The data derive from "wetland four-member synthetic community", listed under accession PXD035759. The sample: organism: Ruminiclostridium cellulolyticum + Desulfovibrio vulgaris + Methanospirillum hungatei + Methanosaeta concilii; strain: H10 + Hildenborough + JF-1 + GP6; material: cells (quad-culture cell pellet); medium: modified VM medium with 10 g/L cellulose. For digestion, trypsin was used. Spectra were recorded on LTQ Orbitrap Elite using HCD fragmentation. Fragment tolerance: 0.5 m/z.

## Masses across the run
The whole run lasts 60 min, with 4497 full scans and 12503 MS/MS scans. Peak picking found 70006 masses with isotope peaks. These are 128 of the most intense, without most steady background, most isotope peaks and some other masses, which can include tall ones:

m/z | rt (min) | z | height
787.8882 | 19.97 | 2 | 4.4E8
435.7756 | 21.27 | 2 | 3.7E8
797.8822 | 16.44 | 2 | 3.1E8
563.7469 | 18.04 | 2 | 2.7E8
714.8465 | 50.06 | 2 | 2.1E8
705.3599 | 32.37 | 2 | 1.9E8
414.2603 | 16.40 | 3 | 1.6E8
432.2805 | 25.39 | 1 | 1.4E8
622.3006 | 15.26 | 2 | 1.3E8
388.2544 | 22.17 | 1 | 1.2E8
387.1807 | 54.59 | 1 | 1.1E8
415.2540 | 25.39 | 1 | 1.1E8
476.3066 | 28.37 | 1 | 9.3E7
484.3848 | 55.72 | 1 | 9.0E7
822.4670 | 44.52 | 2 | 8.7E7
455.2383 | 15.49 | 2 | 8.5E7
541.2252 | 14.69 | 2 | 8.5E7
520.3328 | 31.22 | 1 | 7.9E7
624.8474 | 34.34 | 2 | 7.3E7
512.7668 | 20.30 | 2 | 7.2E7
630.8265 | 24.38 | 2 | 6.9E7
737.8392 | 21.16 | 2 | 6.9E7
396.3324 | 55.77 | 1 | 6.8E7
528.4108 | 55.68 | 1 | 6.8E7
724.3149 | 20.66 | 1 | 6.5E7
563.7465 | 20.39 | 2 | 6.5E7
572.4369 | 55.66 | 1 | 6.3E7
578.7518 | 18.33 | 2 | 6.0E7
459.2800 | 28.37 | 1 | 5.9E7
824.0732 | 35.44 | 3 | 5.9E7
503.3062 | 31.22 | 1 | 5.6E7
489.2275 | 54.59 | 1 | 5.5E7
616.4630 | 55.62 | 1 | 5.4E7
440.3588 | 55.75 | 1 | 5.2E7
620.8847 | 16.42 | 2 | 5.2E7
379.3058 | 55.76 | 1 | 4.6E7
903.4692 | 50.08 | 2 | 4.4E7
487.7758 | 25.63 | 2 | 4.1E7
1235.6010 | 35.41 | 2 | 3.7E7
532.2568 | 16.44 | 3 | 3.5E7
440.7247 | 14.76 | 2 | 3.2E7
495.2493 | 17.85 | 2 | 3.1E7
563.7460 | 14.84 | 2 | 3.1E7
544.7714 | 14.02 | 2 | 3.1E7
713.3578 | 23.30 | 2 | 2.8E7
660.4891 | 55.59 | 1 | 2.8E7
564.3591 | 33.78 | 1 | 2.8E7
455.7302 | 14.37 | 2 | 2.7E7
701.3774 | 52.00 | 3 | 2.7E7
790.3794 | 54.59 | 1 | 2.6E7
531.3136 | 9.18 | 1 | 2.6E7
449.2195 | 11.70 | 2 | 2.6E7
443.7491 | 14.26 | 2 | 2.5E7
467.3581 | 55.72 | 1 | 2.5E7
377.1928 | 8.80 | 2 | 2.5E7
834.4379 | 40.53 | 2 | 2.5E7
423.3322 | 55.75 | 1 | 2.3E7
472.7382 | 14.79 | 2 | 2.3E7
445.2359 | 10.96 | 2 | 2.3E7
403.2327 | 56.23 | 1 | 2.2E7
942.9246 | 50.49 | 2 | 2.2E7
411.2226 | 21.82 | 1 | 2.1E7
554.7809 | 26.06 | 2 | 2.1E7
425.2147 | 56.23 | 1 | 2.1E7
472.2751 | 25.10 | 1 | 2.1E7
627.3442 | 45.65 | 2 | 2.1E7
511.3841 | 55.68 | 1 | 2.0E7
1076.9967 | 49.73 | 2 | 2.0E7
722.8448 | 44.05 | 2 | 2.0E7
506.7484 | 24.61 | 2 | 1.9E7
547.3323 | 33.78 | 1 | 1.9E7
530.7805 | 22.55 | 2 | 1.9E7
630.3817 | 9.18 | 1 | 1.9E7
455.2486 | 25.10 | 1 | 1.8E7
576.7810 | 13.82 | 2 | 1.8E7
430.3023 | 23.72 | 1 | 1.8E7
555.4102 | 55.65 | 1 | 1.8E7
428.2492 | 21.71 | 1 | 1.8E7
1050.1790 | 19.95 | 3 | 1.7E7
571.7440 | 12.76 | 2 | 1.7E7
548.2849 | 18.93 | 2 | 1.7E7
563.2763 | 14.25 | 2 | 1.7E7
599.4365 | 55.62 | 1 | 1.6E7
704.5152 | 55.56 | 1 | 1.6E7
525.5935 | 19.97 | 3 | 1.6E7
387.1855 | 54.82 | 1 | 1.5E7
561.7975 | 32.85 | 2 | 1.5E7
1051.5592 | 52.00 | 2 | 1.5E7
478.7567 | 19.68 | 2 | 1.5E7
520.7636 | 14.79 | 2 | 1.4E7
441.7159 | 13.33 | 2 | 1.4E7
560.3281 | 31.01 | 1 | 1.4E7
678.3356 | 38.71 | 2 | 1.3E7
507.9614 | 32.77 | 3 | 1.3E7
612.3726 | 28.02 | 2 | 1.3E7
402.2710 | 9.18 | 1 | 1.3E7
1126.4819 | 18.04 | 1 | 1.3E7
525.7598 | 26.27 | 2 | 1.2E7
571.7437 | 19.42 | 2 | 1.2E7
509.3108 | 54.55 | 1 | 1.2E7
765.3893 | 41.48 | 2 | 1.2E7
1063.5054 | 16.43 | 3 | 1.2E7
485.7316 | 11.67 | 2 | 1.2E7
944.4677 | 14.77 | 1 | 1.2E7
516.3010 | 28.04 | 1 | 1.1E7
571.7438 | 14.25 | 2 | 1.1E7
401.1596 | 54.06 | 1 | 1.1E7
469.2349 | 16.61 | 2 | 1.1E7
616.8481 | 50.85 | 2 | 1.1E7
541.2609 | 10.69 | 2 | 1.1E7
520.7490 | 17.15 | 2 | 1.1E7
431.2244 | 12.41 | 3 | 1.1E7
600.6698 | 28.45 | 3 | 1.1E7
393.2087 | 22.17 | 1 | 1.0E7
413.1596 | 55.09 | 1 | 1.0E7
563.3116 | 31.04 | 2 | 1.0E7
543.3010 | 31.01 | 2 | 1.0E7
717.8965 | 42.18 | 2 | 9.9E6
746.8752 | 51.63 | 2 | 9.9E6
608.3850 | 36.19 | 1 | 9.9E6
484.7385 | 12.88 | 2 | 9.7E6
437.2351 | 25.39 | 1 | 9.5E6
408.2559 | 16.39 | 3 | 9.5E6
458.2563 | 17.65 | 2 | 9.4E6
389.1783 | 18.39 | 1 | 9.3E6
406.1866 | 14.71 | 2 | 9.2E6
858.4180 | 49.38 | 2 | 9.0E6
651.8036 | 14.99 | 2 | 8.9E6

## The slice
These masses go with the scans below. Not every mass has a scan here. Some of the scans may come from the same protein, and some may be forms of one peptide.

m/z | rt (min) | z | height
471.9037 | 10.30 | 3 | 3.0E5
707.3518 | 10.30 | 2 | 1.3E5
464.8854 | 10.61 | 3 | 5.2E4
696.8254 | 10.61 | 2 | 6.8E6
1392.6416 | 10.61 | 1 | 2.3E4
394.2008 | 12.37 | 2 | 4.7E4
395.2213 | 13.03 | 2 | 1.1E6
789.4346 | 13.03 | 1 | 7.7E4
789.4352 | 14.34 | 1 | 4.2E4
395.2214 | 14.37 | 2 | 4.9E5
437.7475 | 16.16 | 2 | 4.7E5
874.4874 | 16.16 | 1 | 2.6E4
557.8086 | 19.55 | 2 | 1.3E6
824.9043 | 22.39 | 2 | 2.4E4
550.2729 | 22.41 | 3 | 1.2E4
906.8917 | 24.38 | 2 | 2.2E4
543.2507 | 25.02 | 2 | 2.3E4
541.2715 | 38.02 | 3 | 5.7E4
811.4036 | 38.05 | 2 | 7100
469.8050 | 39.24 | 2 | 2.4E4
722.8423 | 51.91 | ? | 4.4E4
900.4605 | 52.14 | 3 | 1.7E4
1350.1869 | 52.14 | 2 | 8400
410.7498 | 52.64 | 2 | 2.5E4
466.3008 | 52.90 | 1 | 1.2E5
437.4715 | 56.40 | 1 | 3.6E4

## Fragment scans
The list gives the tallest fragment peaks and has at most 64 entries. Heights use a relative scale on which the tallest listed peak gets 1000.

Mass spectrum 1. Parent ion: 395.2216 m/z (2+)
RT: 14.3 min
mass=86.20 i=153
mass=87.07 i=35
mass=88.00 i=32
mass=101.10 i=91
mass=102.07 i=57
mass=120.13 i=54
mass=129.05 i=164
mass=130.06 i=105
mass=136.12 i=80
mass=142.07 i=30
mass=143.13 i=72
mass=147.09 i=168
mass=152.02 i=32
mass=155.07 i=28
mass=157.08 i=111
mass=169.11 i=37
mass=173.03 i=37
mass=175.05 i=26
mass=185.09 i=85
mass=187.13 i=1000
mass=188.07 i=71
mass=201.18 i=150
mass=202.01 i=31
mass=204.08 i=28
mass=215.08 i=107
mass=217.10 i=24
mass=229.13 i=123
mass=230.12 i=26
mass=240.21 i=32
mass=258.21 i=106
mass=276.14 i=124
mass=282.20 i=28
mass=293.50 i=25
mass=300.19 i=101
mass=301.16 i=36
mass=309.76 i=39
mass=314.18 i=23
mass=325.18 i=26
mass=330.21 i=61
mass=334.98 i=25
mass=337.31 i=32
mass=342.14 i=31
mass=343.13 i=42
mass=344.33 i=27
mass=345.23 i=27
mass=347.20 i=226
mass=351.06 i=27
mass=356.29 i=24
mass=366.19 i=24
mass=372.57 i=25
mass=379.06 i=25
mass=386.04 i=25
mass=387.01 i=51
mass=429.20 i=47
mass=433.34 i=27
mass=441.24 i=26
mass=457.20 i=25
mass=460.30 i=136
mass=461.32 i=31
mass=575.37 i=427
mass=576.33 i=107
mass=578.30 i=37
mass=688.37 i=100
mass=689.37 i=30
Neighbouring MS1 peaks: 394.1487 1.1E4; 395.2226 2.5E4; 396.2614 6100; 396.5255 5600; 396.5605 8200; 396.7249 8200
Interpretation: TLDIAEK
Posterior probability: 0.98
From: Transcriptional regulator, AbrB family (Ccel_0164, B8I4J8)
Interpreted peaks: 147.09 -> y1, 276.14 -> y2, 347.20 -> y3, 460.30 -> y4, 575.37 -> y5, 688.37 -> y6, 215.08 -> b2, 129.05 -> y1-H2O, 258.21 -> y2-H2O, 187.13 -> a2, 86.20 -> imm. L/I, 461.32 -> y4 isotope, 576.33 -> y5 isotope, 689.37 -> y6 isotope

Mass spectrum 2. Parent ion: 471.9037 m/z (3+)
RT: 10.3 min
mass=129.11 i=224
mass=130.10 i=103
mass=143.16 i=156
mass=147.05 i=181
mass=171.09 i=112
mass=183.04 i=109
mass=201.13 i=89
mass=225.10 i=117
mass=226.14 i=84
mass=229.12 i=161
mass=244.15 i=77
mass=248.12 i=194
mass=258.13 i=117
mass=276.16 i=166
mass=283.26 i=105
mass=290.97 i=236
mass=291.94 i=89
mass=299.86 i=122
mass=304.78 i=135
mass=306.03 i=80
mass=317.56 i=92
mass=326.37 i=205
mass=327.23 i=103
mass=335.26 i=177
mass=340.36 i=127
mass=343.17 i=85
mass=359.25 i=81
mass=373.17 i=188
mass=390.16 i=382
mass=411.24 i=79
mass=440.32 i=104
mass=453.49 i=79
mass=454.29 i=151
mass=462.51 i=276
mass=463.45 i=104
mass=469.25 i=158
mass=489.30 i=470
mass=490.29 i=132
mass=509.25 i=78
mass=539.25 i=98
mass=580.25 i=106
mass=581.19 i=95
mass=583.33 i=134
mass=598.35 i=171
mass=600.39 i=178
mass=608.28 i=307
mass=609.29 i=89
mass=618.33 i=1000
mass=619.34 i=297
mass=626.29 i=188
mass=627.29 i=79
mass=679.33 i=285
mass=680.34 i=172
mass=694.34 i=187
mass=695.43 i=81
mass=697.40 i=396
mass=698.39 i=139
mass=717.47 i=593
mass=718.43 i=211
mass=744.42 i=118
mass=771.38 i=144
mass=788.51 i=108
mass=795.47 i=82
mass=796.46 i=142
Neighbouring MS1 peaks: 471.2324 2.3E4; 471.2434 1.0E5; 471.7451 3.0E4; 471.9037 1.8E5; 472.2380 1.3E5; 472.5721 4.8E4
Interpretation: VSHSQSAVEVNEK
Posterior probability: 0.99
From: Indolepyruvate oxidoreductase subunit IorA (Ccel_0667, B8I7C3)
Interpreted peaks: 147.05 -> y1, 276.16 -> y2, 390.16 -> y3, 489.30 -> y4, 618.33 -> y5, 717.47 -> y6, 359.25 -> y6++, 788.51 -> y7, 411.24 -> b4, 539.25 -> b5, 626.29 -> b6, 697.40 -> b7, 796.46 -> b8, 129.11 -> y1-H2O, 258.13 -> y2-H2O, 373.17 -> y3-NH3, 306.03 -> b3-H2O, 608.28 -> b6-H2O, 679.33 -> b7-H2O, 490.29 -> y4 isotope, 609.29 -> b6-H2O isotope, 619.34 -> y5 isotope, 627.29 -> b6 isotope, 698.39 -> b7 isotope, 718.43 -> y6 isotope

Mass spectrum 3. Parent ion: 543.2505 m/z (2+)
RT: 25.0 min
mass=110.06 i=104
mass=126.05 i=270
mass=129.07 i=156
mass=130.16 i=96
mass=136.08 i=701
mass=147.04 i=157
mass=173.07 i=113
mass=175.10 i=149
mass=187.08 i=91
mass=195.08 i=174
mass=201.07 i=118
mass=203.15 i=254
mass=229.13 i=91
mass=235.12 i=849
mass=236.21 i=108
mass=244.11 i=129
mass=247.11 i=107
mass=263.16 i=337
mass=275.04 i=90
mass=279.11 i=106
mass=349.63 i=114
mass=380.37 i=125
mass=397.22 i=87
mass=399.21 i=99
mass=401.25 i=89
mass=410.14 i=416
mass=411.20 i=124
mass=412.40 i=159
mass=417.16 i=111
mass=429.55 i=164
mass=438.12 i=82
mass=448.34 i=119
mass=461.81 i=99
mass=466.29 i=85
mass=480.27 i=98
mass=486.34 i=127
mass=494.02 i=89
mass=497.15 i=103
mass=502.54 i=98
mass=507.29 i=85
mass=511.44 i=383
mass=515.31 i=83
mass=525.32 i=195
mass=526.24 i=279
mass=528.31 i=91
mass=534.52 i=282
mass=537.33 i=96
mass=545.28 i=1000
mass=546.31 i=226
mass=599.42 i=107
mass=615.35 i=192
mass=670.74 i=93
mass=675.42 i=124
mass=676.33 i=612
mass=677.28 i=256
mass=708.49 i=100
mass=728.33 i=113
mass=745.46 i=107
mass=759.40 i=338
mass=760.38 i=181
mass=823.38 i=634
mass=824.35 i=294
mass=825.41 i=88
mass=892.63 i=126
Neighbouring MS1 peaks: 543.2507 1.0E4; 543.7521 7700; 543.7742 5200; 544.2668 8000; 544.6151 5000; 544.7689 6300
Interpretation: YVM[Oxidation]MPAMAR
Posterior probability: 0.99
From: Indolepyruvate oxidoreductase subunit IorA (Ccel_0667, B8I7C3)
Interpreted peaks: 175.10 -> y1, 448.34 -> y4, 545.28 -> y5, 676.33 -> y6, 823.38 -> y7, 412.40 -> y7++, 461.81 -> y8++, 263.16 -> b2, 410.14 -> b3, 229.13 -> y2-NH3, 528.31 -> y5-NH3, 235.12 -> a2, 534.52 -> parent-H2O++, 411.20 -> b3 isotope, 546.31 -> y5 isotope, 677.28 -> y6 isotope, 824.35 -> y7 isotope

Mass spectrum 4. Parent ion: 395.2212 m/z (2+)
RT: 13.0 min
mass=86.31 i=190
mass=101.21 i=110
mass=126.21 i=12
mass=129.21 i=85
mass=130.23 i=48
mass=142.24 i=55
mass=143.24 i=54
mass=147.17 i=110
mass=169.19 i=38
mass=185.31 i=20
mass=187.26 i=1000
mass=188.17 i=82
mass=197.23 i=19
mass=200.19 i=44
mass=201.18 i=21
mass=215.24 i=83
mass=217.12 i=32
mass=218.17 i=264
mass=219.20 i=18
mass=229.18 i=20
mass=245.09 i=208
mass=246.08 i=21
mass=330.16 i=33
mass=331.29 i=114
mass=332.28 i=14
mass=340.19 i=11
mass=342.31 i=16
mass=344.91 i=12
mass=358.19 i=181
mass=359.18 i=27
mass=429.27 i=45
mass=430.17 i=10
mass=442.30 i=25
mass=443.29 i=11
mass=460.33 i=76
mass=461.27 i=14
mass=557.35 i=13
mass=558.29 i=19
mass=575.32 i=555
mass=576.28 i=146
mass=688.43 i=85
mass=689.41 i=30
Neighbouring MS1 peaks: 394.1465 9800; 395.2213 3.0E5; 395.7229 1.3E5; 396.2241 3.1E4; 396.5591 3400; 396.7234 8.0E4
Interpretation: TIDEIAK
Posterior probability: 0.95
From: Methyl-accepting chemotaxis sensory transducer (Ccel_2179, B8I488)
Interpreted peaks: 147.17 -> y1, 218.17 -> y2, 331.29 -> y3, 460.33 -> y4, 575.32 -> y5, 688.43 -> y6, 215.24 -> b2, 330.16 -> b3, 129.21 -> y1-H2O, 200.19 -> y2-H2O, 442.30 -> y4-H2O, 187.26 -> a2, 86.31 -> imm. L/I, 461.27 -> y4 isotope, 576.28 -> y5 isotope, 689.41 -> y6 isotope

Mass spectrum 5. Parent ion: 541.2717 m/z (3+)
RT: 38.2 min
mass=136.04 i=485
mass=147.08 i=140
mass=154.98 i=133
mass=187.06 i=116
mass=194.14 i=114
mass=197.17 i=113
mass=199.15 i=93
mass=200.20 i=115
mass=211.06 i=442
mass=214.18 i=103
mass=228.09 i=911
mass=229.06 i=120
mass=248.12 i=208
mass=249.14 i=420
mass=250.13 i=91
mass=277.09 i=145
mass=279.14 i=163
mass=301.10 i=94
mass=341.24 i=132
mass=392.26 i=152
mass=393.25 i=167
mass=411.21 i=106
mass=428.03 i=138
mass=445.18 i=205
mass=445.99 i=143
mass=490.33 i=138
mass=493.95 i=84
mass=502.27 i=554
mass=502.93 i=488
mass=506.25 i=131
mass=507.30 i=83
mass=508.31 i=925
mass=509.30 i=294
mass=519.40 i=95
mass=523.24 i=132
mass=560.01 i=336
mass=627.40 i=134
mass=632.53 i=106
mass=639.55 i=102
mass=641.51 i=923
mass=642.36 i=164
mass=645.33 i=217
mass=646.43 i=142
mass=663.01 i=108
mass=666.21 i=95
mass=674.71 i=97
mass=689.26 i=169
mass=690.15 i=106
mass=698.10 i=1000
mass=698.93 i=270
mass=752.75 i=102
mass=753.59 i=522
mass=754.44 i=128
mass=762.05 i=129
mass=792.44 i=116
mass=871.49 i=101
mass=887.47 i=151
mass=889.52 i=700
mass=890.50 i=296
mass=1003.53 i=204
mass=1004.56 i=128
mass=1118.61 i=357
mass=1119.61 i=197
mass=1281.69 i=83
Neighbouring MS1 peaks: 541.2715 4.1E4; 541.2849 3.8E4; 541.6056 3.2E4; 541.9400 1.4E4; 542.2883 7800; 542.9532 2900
Interpretation: VQLYDNPFHPYTK
Posterior probability: 0.99
From: Oligopeptide/dipeptide ABC transporter, ATPase subunit (Ccel_1764, B8I2X2)
Interpreted peaks: 147.08 -> y1, 248.12 -> y2, 411.21 -> y3, 508.31 -> y4, 645.33 -> y5, 792.44 -> y6, 889.52 -> y7, 445.18 -> y7++, 1003.53 -> y8, 502.27 -> y8++, 1118.61 -> y9, 560.01 -> y9++, 1281.69 -> y10, 641.51 -> y10++, 428.03 -> y10+++, 698.10 -> y11++, 762.05 -> y12++, 228.09 -> b2, 341.24 -> b3, 393.25 -> y3-H2O, 490.33 -> y4-H2O, 871.49 -> y7-H2O, 200.20 -> a2, 136.04 -> imm. Y, 509.30 -> y4 isotope, 890.50 -> y7 isotope, 1004.56 -> y8 isotope, 1119.61 -> y9 isotope

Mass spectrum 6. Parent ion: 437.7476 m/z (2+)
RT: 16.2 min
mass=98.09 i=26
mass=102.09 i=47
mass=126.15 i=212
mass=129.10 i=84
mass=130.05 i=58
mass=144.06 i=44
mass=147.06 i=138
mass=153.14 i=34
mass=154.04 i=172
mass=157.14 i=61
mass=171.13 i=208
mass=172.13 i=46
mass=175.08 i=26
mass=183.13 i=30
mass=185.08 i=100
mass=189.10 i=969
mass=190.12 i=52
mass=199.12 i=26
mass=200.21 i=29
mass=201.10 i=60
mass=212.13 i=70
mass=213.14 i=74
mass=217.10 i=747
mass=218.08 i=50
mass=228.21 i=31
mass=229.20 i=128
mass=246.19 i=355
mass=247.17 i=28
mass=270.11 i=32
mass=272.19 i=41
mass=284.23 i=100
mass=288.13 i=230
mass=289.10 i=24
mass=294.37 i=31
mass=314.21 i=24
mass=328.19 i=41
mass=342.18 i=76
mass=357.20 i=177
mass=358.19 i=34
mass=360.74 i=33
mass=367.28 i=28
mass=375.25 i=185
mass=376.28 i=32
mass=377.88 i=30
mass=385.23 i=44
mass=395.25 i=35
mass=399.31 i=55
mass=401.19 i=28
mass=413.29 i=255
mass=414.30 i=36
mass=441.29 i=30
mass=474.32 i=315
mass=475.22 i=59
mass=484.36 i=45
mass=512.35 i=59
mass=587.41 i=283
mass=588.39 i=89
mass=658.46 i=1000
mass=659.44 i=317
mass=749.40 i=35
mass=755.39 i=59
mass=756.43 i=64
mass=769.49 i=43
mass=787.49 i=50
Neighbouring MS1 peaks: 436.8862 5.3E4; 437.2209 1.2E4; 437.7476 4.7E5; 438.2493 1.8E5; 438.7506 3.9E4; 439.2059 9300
Interpretation: SEALVEVK
Posterior probability: 0.99
From: Oligopeptide/dipeptide ABC transporter, ATPase subunit (Ccel_1764, B8I2X2)
Interpreted peaks: 147.06 -> y1, 246.19 -> y2, 375.25 -> y3, 474.32 -> y4, 587.41 -> y5, 658.46 -> y6, 787.49 -> y7, 217.10 -> b2, 288.13 -> b3, 401.19 -> b4, 129.10 -> y1-H2O, 228.21 -> y2-H2O, 229.20 -> y2-NH3, 357.20 -> y3-H2O, 769.49 -> y7-H2O, 199.12 -> b2-H2O, 270.11 -> b3-H2O, 189.10 -> a2, 376.28 -> y3 isotope, 475.22 -> y4 isotope, 588.39 -> y5 isotope, 659.44 -> y6 isotope

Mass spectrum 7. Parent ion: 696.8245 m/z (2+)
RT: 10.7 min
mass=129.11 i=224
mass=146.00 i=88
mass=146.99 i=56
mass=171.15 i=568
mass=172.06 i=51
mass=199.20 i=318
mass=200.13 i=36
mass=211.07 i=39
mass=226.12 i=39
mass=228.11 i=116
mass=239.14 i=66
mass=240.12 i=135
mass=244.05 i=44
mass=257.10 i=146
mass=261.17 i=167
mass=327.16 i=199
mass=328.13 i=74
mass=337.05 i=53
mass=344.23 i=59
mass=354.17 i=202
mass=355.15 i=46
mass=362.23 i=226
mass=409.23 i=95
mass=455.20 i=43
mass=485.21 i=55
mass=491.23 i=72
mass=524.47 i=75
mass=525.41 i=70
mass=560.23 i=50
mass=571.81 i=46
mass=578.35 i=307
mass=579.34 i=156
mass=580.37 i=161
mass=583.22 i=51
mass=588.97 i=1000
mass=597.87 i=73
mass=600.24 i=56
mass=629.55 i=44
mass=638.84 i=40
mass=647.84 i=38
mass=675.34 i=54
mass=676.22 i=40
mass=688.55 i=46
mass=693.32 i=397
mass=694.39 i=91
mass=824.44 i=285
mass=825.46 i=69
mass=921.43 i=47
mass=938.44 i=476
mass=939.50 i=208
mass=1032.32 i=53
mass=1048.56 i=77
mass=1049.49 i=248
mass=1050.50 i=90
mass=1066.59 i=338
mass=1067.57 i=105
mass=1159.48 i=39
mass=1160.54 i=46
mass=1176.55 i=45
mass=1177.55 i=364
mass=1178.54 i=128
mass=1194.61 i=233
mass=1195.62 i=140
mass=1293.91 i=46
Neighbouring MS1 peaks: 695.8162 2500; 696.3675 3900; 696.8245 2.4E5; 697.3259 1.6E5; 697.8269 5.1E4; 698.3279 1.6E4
Interpretation: VVQQNMDSETNK
Posterior probability: 0.99
From: ATP synthase subunit b (atpF, B8I575)
Interpreted peaks: 261.17 -> y2, 362.23 -> y3, 491.23 -> y4, 578.35 -> y5, 693.32 -> y6, 824.44 -> y7, 938.44 -> y8, 1066.59 -> y9, 1194.61 -> y10, 597.87 -> y10++, 199.20 -> b2, 327.16 -> b3, 455.20 -> b4, 129.11 -> y1-H2O, 344.23 -> y3-H2O, 560.23 -> y5-H2O, 675.34 -> y6-H2O, 921.43 -> y8-NH3, 1048.56 -> y9-H2O, 1049.49 -> y9-NH3, 1176.55 -> y10-H2O, 1177.55 -> y10-NH3, 588.97 -> y10-H2O++, 171.15 -> a2, 579.34 -> y5 isotope, 694.39 -> y6 isotope, 825.46 -> y7 isotope, 939.50 -> y8 isotope, 1050.50 -> y9-NH3 isotope, 1067.57 -> y9 isotope, 1178.54 -> y10-NH3 isotope, 1195.62 -> y10 isotope

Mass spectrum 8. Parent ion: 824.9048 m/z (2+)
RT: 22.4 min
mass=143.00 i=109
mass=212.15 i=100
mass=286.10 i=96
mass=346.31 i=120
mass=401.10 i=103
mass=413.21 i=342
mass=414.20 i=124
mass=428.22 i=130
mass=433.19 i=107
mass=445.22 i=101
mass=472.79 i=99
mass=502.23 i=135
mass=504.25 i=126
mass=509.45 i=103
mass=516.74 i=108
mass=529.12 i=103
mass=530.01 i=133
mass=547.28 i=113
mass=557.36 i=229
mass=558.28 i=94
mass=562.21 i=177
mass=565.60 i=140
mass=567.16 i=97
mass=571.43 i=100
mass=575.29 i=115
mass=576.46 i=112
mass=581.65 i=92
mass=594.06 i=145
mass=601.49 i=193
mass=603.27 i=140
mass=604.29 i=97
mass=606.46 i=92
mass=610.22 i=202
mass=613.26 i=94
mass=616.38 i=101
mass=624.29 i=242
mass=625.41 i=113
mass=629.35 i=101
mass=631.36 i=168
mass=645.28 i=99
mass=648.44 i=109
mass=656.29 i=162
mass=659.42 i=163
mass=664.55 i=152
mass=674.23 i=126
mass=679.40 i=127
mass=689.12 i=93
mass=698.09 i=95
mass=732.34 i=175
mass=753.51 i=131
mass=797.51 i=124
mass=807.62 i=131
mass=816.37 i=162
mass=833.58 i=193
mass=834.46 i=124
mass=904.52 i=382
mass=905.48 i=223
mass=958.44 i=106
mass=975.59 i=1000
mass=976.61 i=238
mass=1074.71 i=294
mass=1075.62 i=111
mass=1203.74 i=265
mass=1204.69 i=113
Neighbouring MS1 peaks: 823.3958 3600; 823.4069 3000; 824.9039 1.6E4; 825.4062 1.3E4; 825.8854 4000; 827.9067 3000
Interpretation: AASSEEVAATTENQLK
Posterior probability: 0.99
From: Methyl-accepting chemotaxis sensory transducer (Ccel_2179, B8I488)
Interpreted peaks: 502.23 -> y4, 631.36 -> y5, 732.34 -> y6, 833.58 -> y7, 904.52 -> y8, 975.59 -> y9, 1074.71 -> y10, 1203.74 -> y11, 143.00 -> b2, 575.29 -> b6, 674.23 -> b7, 212.15 -> b3-H2O, 428.22 -> b5-H2O, 557.36 -> b6-H2O, 656.29 -> b7-H2O, 547.28 -> a6, 558.28 -> b6-H2O isotope, 834.46 -> y7 isotope, 905.48 -> y8 isotope, 976.61 -> y9 isotope, 1075.62 -> y10 isotope, 1204.69 -> y11 isotope

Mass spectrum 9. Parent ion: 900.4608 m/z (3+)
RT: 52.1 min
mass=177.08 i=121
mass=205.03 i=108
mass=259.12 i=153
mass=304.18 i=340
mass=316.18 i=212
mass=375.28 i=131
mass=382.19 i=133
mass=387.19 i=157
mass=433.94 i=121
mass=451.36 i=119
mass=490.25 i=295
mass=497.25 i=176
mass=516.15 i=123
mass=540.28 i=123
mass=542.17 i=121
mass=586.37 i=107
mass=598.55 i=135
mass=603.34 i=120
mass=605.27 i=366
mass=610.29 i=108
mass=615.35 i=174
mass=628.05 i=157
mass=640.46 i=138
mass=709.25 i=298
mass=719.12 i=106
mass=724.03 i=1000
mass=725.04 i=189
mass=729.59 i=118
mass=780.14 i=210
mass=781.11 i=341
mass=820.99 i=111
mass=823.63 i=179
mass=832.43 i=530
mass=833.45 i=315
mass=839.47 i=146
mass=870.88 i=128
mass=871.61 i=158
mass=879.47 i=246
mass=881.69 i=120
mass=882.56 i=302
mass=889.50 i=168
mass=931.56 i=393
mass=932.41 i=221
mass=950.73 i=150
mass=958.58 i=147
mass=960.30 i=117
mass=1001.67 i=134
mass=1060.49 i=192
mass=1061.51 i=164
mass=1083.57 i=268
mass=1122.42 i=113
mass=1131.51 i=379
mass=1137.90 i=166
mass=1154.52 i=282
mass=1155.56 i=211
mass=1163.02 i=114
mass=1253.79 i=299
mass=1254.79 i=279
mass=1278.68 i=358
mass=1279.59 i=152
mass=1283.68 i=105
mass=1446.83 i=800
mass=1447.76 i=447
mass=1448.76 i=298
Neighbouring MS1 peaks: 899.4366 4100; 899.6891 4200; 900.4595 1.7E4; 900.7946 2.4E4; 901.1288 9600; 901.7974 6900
Interpretation: GFVAPNGIDLVAVPAFAEVNIDGEER
Posterior probability: 0.99
From: Stage V sporulation protein S (Ccel_0689, B8I7R2)
Interpreted peaks: 490.25 -> y4, 605.27 -> y5, 832.43 -> y7, 931.56 -> y8, 1060.49 -> y9, 1131.51 -> y10, 1278.68 -> y11, 1446.83 -> y13, 724.03 -> y13++, 1163.02 -> y22++, 205.03 -> b2, 375.28 -> b4, 586.37 -> b6, 1083.57 -> b11, 1253.79 -> b13, 177.08 -> a2, 615.35 -> a7, 304.18 -> y2 or b3, 833.45 -> y7 isotope, 932.41 -> y8 isotope, 1061.51 -> y9 isotope, 1254.79 -> b13 isotope, 1279.59 -> y11 isotope, 1447.76 -> y13 isotope

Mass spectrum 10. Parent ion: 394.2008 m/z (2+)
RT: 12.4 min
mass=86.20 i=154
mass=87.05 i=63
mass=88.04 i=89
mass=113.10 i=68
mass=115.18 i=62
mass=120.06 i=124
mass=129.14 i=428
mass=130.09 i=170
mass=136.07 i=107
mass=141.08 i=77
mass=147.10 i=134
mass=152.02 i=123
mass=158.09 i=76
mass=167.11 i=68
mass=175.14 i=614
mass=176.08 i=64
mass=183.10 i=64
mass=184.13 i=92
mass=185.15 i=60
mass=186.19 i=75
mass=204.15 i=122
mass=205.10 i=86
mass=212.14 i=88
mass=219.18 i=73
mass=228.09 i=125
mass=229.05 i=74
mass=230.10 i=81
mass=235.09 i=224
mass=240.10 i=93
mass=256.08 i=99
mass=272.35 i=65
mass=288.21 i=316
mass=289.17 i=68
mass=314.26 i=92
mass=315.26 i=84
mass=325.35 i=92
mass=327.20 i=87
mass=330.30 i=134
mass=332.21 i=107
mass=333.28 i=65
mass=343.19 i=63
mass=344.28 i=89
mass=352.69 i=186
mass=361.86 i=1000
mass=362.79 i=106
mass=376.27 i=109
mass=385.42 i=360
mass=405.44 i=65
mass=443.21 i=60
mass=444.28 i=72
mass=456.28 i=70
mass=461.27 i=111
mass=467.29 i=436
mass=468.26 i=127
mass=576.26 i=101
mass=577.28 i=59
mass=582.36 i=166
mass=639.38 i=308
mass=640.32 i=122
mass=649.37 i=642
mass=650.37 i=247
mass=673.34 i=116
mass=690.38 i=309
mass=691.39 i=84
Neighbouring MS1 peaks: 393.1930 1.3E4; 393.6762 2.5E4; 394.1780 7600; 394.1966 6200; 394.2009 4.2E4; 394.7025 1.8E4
Interpretation: QETPQGK
Posterior probability: 0.40
From: Toprim sub domain protein (Dvul_0087, A0A0H3A6N2, Nitratidesulfovibrio vulgaris), if the peptide is right
Interpreted peaks: 147.10 -> y1, 204.15 -> y2, 332.21 -> y3, 330.30 -> y6++, 456.28 -> b4, 129.14 -> y1-H2O, 186.19 -> y2-H2O, 314.26 -> y3-H2O, 240.10 -> b2-H2O, 230.10 -> a2, 385.42 -> parent-H2O++

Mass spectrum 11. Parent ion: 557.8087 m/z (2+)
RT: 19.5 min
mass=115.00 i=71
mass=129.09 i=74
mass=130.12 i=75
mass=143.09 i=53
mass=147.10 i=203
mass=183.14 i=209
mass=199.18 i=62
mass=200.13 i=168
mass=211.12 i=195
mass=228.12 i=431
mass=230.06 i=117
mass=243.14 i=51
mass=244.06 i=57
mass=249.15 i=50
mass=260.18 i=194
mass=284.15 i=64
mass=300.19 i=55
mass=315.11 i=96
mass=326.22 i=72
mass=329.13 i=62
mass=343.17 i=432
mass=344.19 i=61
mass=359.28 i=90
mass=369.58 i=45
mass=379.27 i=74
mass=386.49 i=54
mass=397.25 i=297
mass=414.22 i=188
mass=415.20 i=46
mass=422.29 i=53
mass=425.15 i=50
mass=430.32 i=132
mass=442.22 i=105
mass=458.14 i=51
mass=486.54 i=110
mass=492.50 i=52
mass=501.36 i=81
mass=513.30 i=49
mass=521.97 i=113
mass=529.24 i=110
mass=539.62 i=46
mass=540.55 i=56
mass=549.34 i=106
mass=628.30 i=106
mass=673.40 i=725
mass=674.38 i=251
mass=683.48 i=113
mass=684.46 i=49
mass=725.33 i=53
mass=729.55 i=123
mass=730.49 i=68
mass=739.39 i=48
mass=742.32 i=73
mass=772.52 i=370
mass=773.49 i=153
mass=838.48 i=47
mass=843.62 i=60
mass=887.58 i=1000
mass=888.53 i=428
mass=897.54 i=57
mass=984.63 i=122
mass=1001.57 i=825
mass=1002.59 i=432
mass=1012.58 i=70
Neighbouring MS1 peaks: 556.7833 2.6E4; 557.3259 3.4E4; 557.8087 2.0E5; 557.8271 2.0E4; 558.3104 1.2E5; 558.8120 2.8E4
Interpretation: INDVNEAVIK
Posterior probability: 0.99
From: Methyl-accepting chemotaxis sensory transducer (Ccel_2179, B8I488)
Interpreted peaks: 147.10 -> y1, 260.18 -> y2, 359.28 -> y3, 430.32 -> y4, 673.40 -> y6, 772.52 -> y7, 887.58 -> y8, 1001.57 -> y9, 501.36 -> y9++, 228.12 -> b2, 343.17 -> b3, 442.22 -> b4, 129.09 -> y1-H2O, 130.12 -> y1-NH3, 243.14 -> y2-NH3, 211.12 -> b2-NH3, 326.22 -> b3-NH3, 425.15 -> b4-NH3, 739.39 -> b7-NH3, 838.48 -> b8-NH3, 200.13 -> a2, 315.11 -> a3, 414.22 -> a4, 674.38 -> y6 isotope, 773.49 -> y7 isotope, 888.53 -> y8 isotope, 1002.59 -> y9 isotope

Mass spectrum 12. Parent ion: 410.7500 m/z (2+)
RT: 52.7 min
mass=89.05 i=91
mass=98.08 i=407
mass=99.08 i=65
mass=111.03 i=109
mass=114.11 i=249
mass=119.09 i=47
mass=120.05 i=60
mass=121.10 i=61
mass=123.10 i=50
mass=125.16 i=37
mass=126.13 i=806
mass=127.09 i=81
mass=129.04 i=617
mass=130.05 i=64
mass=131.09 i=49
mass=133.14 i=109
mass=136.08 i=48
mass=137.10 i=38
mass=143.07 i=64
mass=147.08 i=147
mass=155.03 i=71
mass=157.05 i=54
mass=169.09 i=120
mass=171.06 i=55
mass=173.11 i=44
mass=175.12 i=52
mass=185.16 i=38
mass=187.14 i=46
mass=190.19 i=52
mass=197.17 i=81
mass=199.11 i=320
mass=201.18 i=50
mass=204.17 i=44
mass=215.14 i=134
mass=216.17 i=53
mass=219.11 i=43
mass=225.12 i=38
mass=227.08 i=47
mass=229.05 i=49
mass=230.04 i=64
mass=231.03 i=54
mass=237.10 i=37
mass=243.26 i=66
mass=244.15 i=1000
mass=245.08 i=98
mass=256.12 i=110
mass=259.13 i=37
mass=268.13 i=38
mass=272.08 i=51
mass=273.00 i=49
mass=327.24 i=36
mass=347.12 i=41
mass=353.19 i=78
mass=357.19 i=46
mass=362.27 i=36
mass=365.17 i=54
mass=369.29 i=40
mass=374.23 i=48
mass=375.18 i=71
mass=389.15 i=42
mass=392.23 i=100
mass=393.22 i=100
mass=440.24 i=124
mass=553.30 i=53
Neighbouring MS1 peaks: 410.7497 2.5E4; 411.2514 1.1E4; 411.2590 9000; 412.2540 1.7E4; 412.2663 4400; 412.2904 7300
Interpretation: not identified

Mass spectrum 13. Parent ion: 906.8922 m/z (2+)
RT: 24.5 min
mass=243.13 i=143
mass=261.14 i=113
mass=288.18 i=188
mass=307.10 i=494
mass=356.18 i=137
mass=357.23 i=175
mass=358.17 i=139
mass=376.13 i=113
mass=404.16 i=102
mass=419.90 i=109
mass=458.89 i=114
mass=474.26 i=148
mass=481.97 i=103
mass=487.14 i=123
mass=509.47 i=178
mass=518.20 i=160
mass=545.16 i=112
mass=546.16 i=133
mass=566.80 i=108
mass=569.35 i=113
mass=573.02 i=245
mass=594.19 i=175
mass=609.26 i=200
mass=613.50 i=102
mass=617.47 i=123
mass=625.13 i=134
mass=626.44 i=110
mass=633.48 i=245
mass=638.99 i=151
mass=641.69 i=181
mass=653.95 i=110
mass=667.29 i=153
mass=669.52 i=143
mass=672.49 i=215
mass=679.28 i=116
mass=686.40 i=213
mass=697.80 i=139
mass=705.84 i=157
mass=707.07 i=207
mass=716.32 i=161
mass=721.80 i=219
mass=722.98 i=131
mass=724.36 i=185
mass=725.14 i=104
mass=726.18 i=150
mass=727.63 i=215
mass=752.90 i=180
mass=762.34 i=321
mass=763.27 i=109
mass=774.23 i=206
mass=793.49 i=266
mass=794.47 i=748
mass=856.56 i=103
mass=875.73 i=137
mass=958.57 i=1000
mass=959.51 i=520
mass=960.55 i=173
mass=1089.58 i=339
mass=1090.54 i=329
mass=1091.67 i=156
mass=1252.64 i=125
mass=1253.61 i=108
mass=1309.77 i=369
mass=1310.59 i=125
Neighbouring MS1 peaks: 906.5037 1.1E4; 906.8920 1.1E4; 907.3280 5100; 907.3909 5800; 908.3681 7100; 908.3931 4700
Interpretation: LENM[Oxidation]GYMPVEDNAGEK
Posterior probability: 0.99
From: Peptidase T-like protein (Ccel_2277, B8I4W0)
Interpreted peaks: 404.16 -> y4, 518.20 -> y5, 633.48 -> y6, 762.34 -> y7, 958.57 -> y9, 1089.58 -> y10, 1252.64 -> y11, 1309.77 -> y12, 243.13 -> b2, 357.23 -> b3, 724.36 -> b6, 763.27 -> y7 isotope, 959.51 -> y9 isotope, 1253.61 -> y11 isotope, 1310.59 -> y12 isotope

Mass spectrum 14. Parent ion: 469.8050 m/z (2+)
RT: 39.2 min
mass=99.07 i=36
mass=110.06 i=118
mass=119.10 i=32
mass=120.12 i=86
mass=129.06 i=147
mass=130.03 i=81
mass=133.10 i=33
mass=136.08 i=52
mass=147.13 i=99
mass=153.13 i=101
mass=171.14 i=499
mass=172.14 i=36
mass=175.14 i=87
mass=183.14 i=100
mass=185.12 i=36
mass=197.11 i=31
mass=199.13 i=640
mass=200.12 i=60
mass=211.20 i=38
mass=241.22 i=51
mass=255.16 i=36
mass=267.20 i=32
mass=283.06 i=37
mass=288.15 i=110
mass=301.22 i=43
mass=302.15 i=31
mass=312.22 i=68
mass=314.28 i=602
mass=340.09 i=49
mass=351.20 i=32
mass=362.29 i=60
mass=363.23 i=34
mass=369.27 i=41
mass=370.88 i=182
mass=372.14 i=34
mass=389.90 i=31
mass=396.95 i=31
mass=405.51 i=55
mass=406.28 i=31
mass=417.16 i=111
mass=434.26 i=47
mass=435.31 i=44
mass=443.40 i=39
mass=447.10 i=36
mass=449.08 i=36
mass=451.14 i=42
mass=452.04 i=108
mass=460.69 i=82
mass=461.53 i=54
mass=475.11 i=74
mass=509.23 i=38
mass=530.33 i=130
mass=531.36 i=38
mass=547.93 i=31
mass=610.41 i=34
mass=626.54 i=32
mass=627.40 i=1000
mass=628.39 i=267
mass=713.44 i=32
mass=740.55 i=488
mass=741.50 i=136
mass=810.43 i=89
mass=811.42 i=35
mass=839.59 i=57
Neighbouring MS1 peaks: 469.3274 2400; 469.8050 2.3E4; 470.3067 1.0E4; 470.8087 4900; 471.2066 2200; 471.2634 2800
Interpretation: VVLPIELR
Posterior probability: 0.99
From: Transcriptional regulator, AbrB family (Ccel_0164, B8I4J8)
Interpreted peaks: 175.14 -> y1, 288.15 -> y2, 417.16 -> y3, 530.33 -> y4, 627.40 -> y5, 314.28 -> y5++, 740.55 -> y6, 370.88 -> y6++, 839.59 -> y7, 199.13 -> b2, 312.22 -> b3, 610.41 -> y5-NH3, 171.14 -> a2, 460.69 -> parent-H2O++, 531.36 -> y4 isotope, 628.39 -> y5 isotope, 741.50 -> y6 isotope

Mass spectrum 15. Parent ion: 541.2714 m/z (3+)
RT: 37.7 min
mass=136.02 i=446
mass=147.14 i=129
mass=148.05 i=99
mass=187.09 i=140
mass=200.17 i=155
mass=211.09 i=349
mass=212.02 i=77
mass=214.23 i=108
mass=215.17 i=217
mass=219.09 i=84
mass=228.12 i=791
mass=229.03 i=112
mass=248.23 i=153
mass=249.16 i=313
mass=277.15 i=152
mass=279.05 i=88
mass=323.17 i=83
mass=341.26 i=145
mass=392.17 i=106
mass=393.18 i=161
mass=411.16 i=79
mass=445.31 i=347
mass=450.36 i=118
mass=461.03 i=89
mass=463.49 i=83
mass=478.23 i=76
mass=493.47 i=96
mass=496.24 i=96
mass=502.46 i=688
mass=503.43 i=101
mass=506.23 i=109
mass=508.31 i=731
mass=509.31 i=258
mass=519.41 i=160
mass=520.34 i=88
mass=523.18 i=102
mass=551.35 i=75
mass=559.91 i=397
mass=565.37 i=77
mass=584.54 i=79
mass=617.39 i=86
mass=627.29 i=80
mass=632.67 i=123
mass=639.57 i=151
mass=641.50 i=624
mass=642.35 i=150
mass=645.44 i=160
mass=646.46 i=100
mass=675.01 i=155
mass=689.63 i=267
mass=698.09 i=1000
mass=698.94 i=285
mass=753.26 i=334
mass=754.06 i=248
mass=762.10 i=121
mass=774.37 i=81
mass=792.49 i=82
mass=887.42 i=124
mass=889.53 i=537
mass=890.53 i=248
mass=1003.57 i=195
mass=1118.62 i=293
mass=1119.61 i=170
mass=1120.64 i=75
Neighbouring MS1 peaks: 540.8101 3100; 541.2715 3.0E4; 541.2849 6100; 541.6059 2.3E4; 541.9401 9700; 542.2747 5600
The same precursor as scan 5. Recurring here: that scan's y7++, y8, y8++, y9, y9++, y10++, y11++ and y12++.
Interpretation: VQLYDNPFHPYTK
Posterior probability: 0.99
From: Oligopeptide/dipeptide ABC transporter, ATPase subunit (Ccel_1764, B8I2X2)
Interpreted peaks: 147.14 -> y1, 248.23 -> y2, 411.16 -> y3, 508.31 -> y4, 645.44 -> y5, 792.49 -> y6, 889.53 -> y7, 445.31 -> y7++, 1003.57 -> y8, 502.46 -> y8++, 1118.62 -> y9, 559.91 -> y9++, 641.50 -> y10++, 698.09 -> y11++, 762.10 -> y12++, 228.12 -> b2, 341.26 -> b3, 627.29 -> y5-H2O, 493.47 -> y8-H2O++, 200.17 -> a2, 323.17 -> b3-H2O or y5++, 136.02 -> imm. Y, 509.31 -> y4 isotope, 890.53 -> y7 isotope, 1119.61 -> y9 isotope

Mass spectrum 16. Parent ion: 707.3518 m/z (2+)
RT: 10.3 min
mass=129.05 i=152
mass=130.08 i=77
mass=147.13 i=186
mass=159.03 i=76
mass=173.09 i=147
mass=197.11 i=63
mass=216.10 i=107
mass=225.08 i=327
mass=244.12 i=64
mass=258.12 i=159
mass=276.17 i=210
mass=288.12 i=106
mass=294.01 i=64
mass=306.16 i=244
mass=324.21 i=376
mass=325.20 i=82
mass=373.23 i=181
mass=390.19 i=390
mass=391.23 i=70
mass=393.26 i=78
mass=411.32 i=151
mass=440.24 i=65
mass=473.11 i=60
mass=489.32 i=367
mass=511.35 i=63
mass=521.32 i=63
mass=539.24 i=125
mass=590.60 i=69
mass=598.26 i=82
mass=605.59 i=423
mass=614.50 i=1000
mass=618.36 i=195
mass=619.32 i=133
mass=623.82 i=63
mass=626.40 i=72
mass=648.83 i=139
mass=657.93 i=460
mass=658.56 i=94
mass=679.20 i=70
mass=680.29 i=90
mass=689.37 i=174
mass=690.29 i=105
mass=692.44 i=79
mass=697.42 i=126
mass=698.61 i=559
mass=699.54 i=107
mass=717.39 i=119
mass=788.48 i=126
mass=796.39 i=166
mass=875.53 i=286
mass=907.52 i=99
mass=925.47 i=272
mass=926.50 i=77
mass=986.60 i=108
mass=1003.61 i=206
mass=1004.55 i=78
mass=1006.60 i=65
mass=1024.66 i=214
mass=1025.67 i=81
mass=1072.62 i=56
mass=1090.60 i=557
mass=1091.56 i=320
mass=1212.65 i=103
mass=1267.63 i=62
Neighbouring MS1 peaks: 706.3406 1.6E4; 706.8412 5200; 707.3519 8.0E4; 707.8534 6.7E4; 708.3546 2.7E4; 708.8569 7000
The same neutral mass as scan 2, at another charge and at about the same time. Shared peaks include scan 2's b8, y1, y2, y3, y4, y5, y6 and y7.
Interpretation: VSHSQSAVEVNEK
Posterior probability: 0.99
From: Indolepyruvate oxidoreductase subunit IorA (Ccel_0667, B8I7C3)
Interpreted peaks: 147.13 -> y1, 276.17 -> y2, 390.19 -> y3, 489.32 -> y4, 618.36 -> y5, 717.39 -> y6, 788.48 -> y7, 875.53 -> y8, 1003.61 -> y9, 1090.60 -> y10, 614.50 -> y11++, 657.93 -> y12++, 324.21 -> b3, 411.32 -> b4, 539.24 -> b5, 626.40 -> b6, 697.42 -> b7, 796.39 -> b8, 925.47 -> b9, 1024.66 -> b10, 1267.63 -> b12, 129.05 -> y1-H2O, 258.12 -> y2-H2O, 373.23 -> y3-NH3, 986.60 -> y9-NH3, 1072.62 -> y10-H2O, 605.59 -> y11-H2O++, 648.83 -> y12-H2O++, 306.16 -> b3-H2O, 393.26 -> b4-H2O, 521.32 -> b5-H2O, 680.29 -> b7-NH3, 907.52 -> b9-H2O, 1006.60 -> b10-H2O, 159.03 -> a2, 511.35 -> a5, 698.61 -> parent-H2O++, 391.23 -> y3 isotope, 926.50 -> b9 isotope, 1004.55 -> y9 isotope, 1025.67 -> b10 isotope, 1091.56 -> y10 isotope

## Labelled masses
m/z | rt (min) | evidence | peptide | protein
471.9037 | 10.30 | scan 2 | VSHSQSAVEVNEK | Indolepyruvate oxidoreductase subunit IorA (B8I7C3)
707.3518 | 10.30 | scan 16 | VSHSQSAVEVNEK | Indolepyruvate oxidoreductase subunit IorA (B8I7C3)
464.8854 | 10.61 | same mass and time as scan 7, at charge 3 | VVQQNMDSETNK | atpF
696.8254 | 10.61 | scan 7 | VVQQNMDSETNK | atpF
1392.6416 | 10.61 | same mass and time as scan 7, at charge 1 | VVQQNMDSETNK | atpF
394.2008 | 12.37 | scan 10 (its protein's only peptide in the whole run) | QETPQGK (only a guess) | Toprim sub domain protein (A0A0H3A6N2), if the peptide is right (rests on one peptide)
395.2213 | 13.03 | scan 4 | TIDEIAK | Methyl-accepting chemotaxis sensory transducer (B8I488)
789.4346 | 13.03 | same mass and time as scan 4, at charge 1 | TIDEIAK | Methyl-accepting chemotaxis sensory transducer (B8I488)
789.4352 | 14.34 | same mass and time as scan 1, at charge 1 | TLDIAEK | Transcriptional regulator, AbrB family (B8I4J8)
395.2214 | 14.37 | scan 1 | TLDIAEK | Transcriptional regulator, AbrB family (B8I4J8)
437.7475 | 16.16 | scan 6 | SEALVEVK | Oligopeptide/dipeptide ABC transporter, ATPase subunit (B8I2X2)
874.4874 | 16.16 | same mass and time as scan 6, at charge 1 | SEALVEVK | Oligopeptide/dipeptide ABC transporter, ATPase subunit (B8I2X2)
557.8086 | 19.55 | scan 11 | INDVNEAVIK | Methyl-accepting chemotaxis sensory transducer (B8I488)
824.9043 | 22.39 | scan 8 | AASSEEVAATTENQLK | Methyl-accepting chemotaxis sensory transducer (B8I488)
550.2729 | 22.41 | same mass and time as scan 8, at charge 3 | AASSEEVAATTENQLK | Methyl-accepting chemotaxis sensory transducer (B8I488)
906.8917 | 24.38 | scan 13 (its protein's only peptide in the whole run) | LENM[Oxidation]GYMPVEDNAGEK | Peptidase T-like protein (B8I4W0) (rests on one peptide)
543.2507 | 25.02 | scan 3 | YVM[Oxidation]MPAMAR | Indolepyruvate oxidoreductase subunit IorA (B8I7C3)
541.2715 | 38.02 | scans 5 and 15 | VQLYDNPFHPYTK | Oligopeptide/dipeptide ABC transporter, ATPase subunit (B8I2X2)
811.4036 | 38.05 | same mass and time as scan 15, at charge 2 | VQLYDNPFHPYTK | Oligopeptide/dipeptide ABC transporter, ATPase subunit (B8I2X2)
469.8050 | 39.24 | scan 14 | VVLPIELR | Transcriptional regulator, AbrB family (B8I4J8)
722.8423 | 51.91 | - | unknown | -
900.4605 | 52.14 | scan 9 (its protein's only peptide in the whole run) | GFVAPNGIDLVAVPAFAEVNIDGEER | Stage V sporulation protein S (B8I7R2) (rests on one peptide)
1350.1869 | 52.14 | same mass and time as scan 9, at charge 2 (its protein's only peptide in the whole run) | GFVAPNGIDLVAVPAFAEVNIDGEER | Stage V sporulation protein S (B8I7R2) (rests on one peptide)
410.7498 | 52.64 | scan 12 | unknown | -
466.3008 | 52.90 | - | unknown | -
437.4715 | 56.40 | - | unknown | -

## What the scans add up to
- Scans 1 and 14: 2 peptides of Transcriptional regulator, AbrB family (Ccel_0164, B8I4J8). These scans cover residues 16-23 and 25-31 of its 79 residues.
- Scans 2, 3 and 16: 2 peptides of Indolepyruvate oxidoreductase subunit IorA (Ccel_0667, B8I7C3). These scans cover residues 162-174 and 189-197 of its 578 residues.
- Scans 4, 8 and 11: 3 peptides of Methyl-accepting chemotaxis sensory transducer (Ccel_2179, B8I488). These scans cover residues 142-148, 339-348 and 371-386 of its 415 residues.
- Scans 5, 6 and 15: 2 peptides of Oligopeptide/dipeptide ABC transporter, ATPase subunit (Ccel_1764, B8I2X2). These scans cover residues 2-9 and 241-253 of its 321 residues.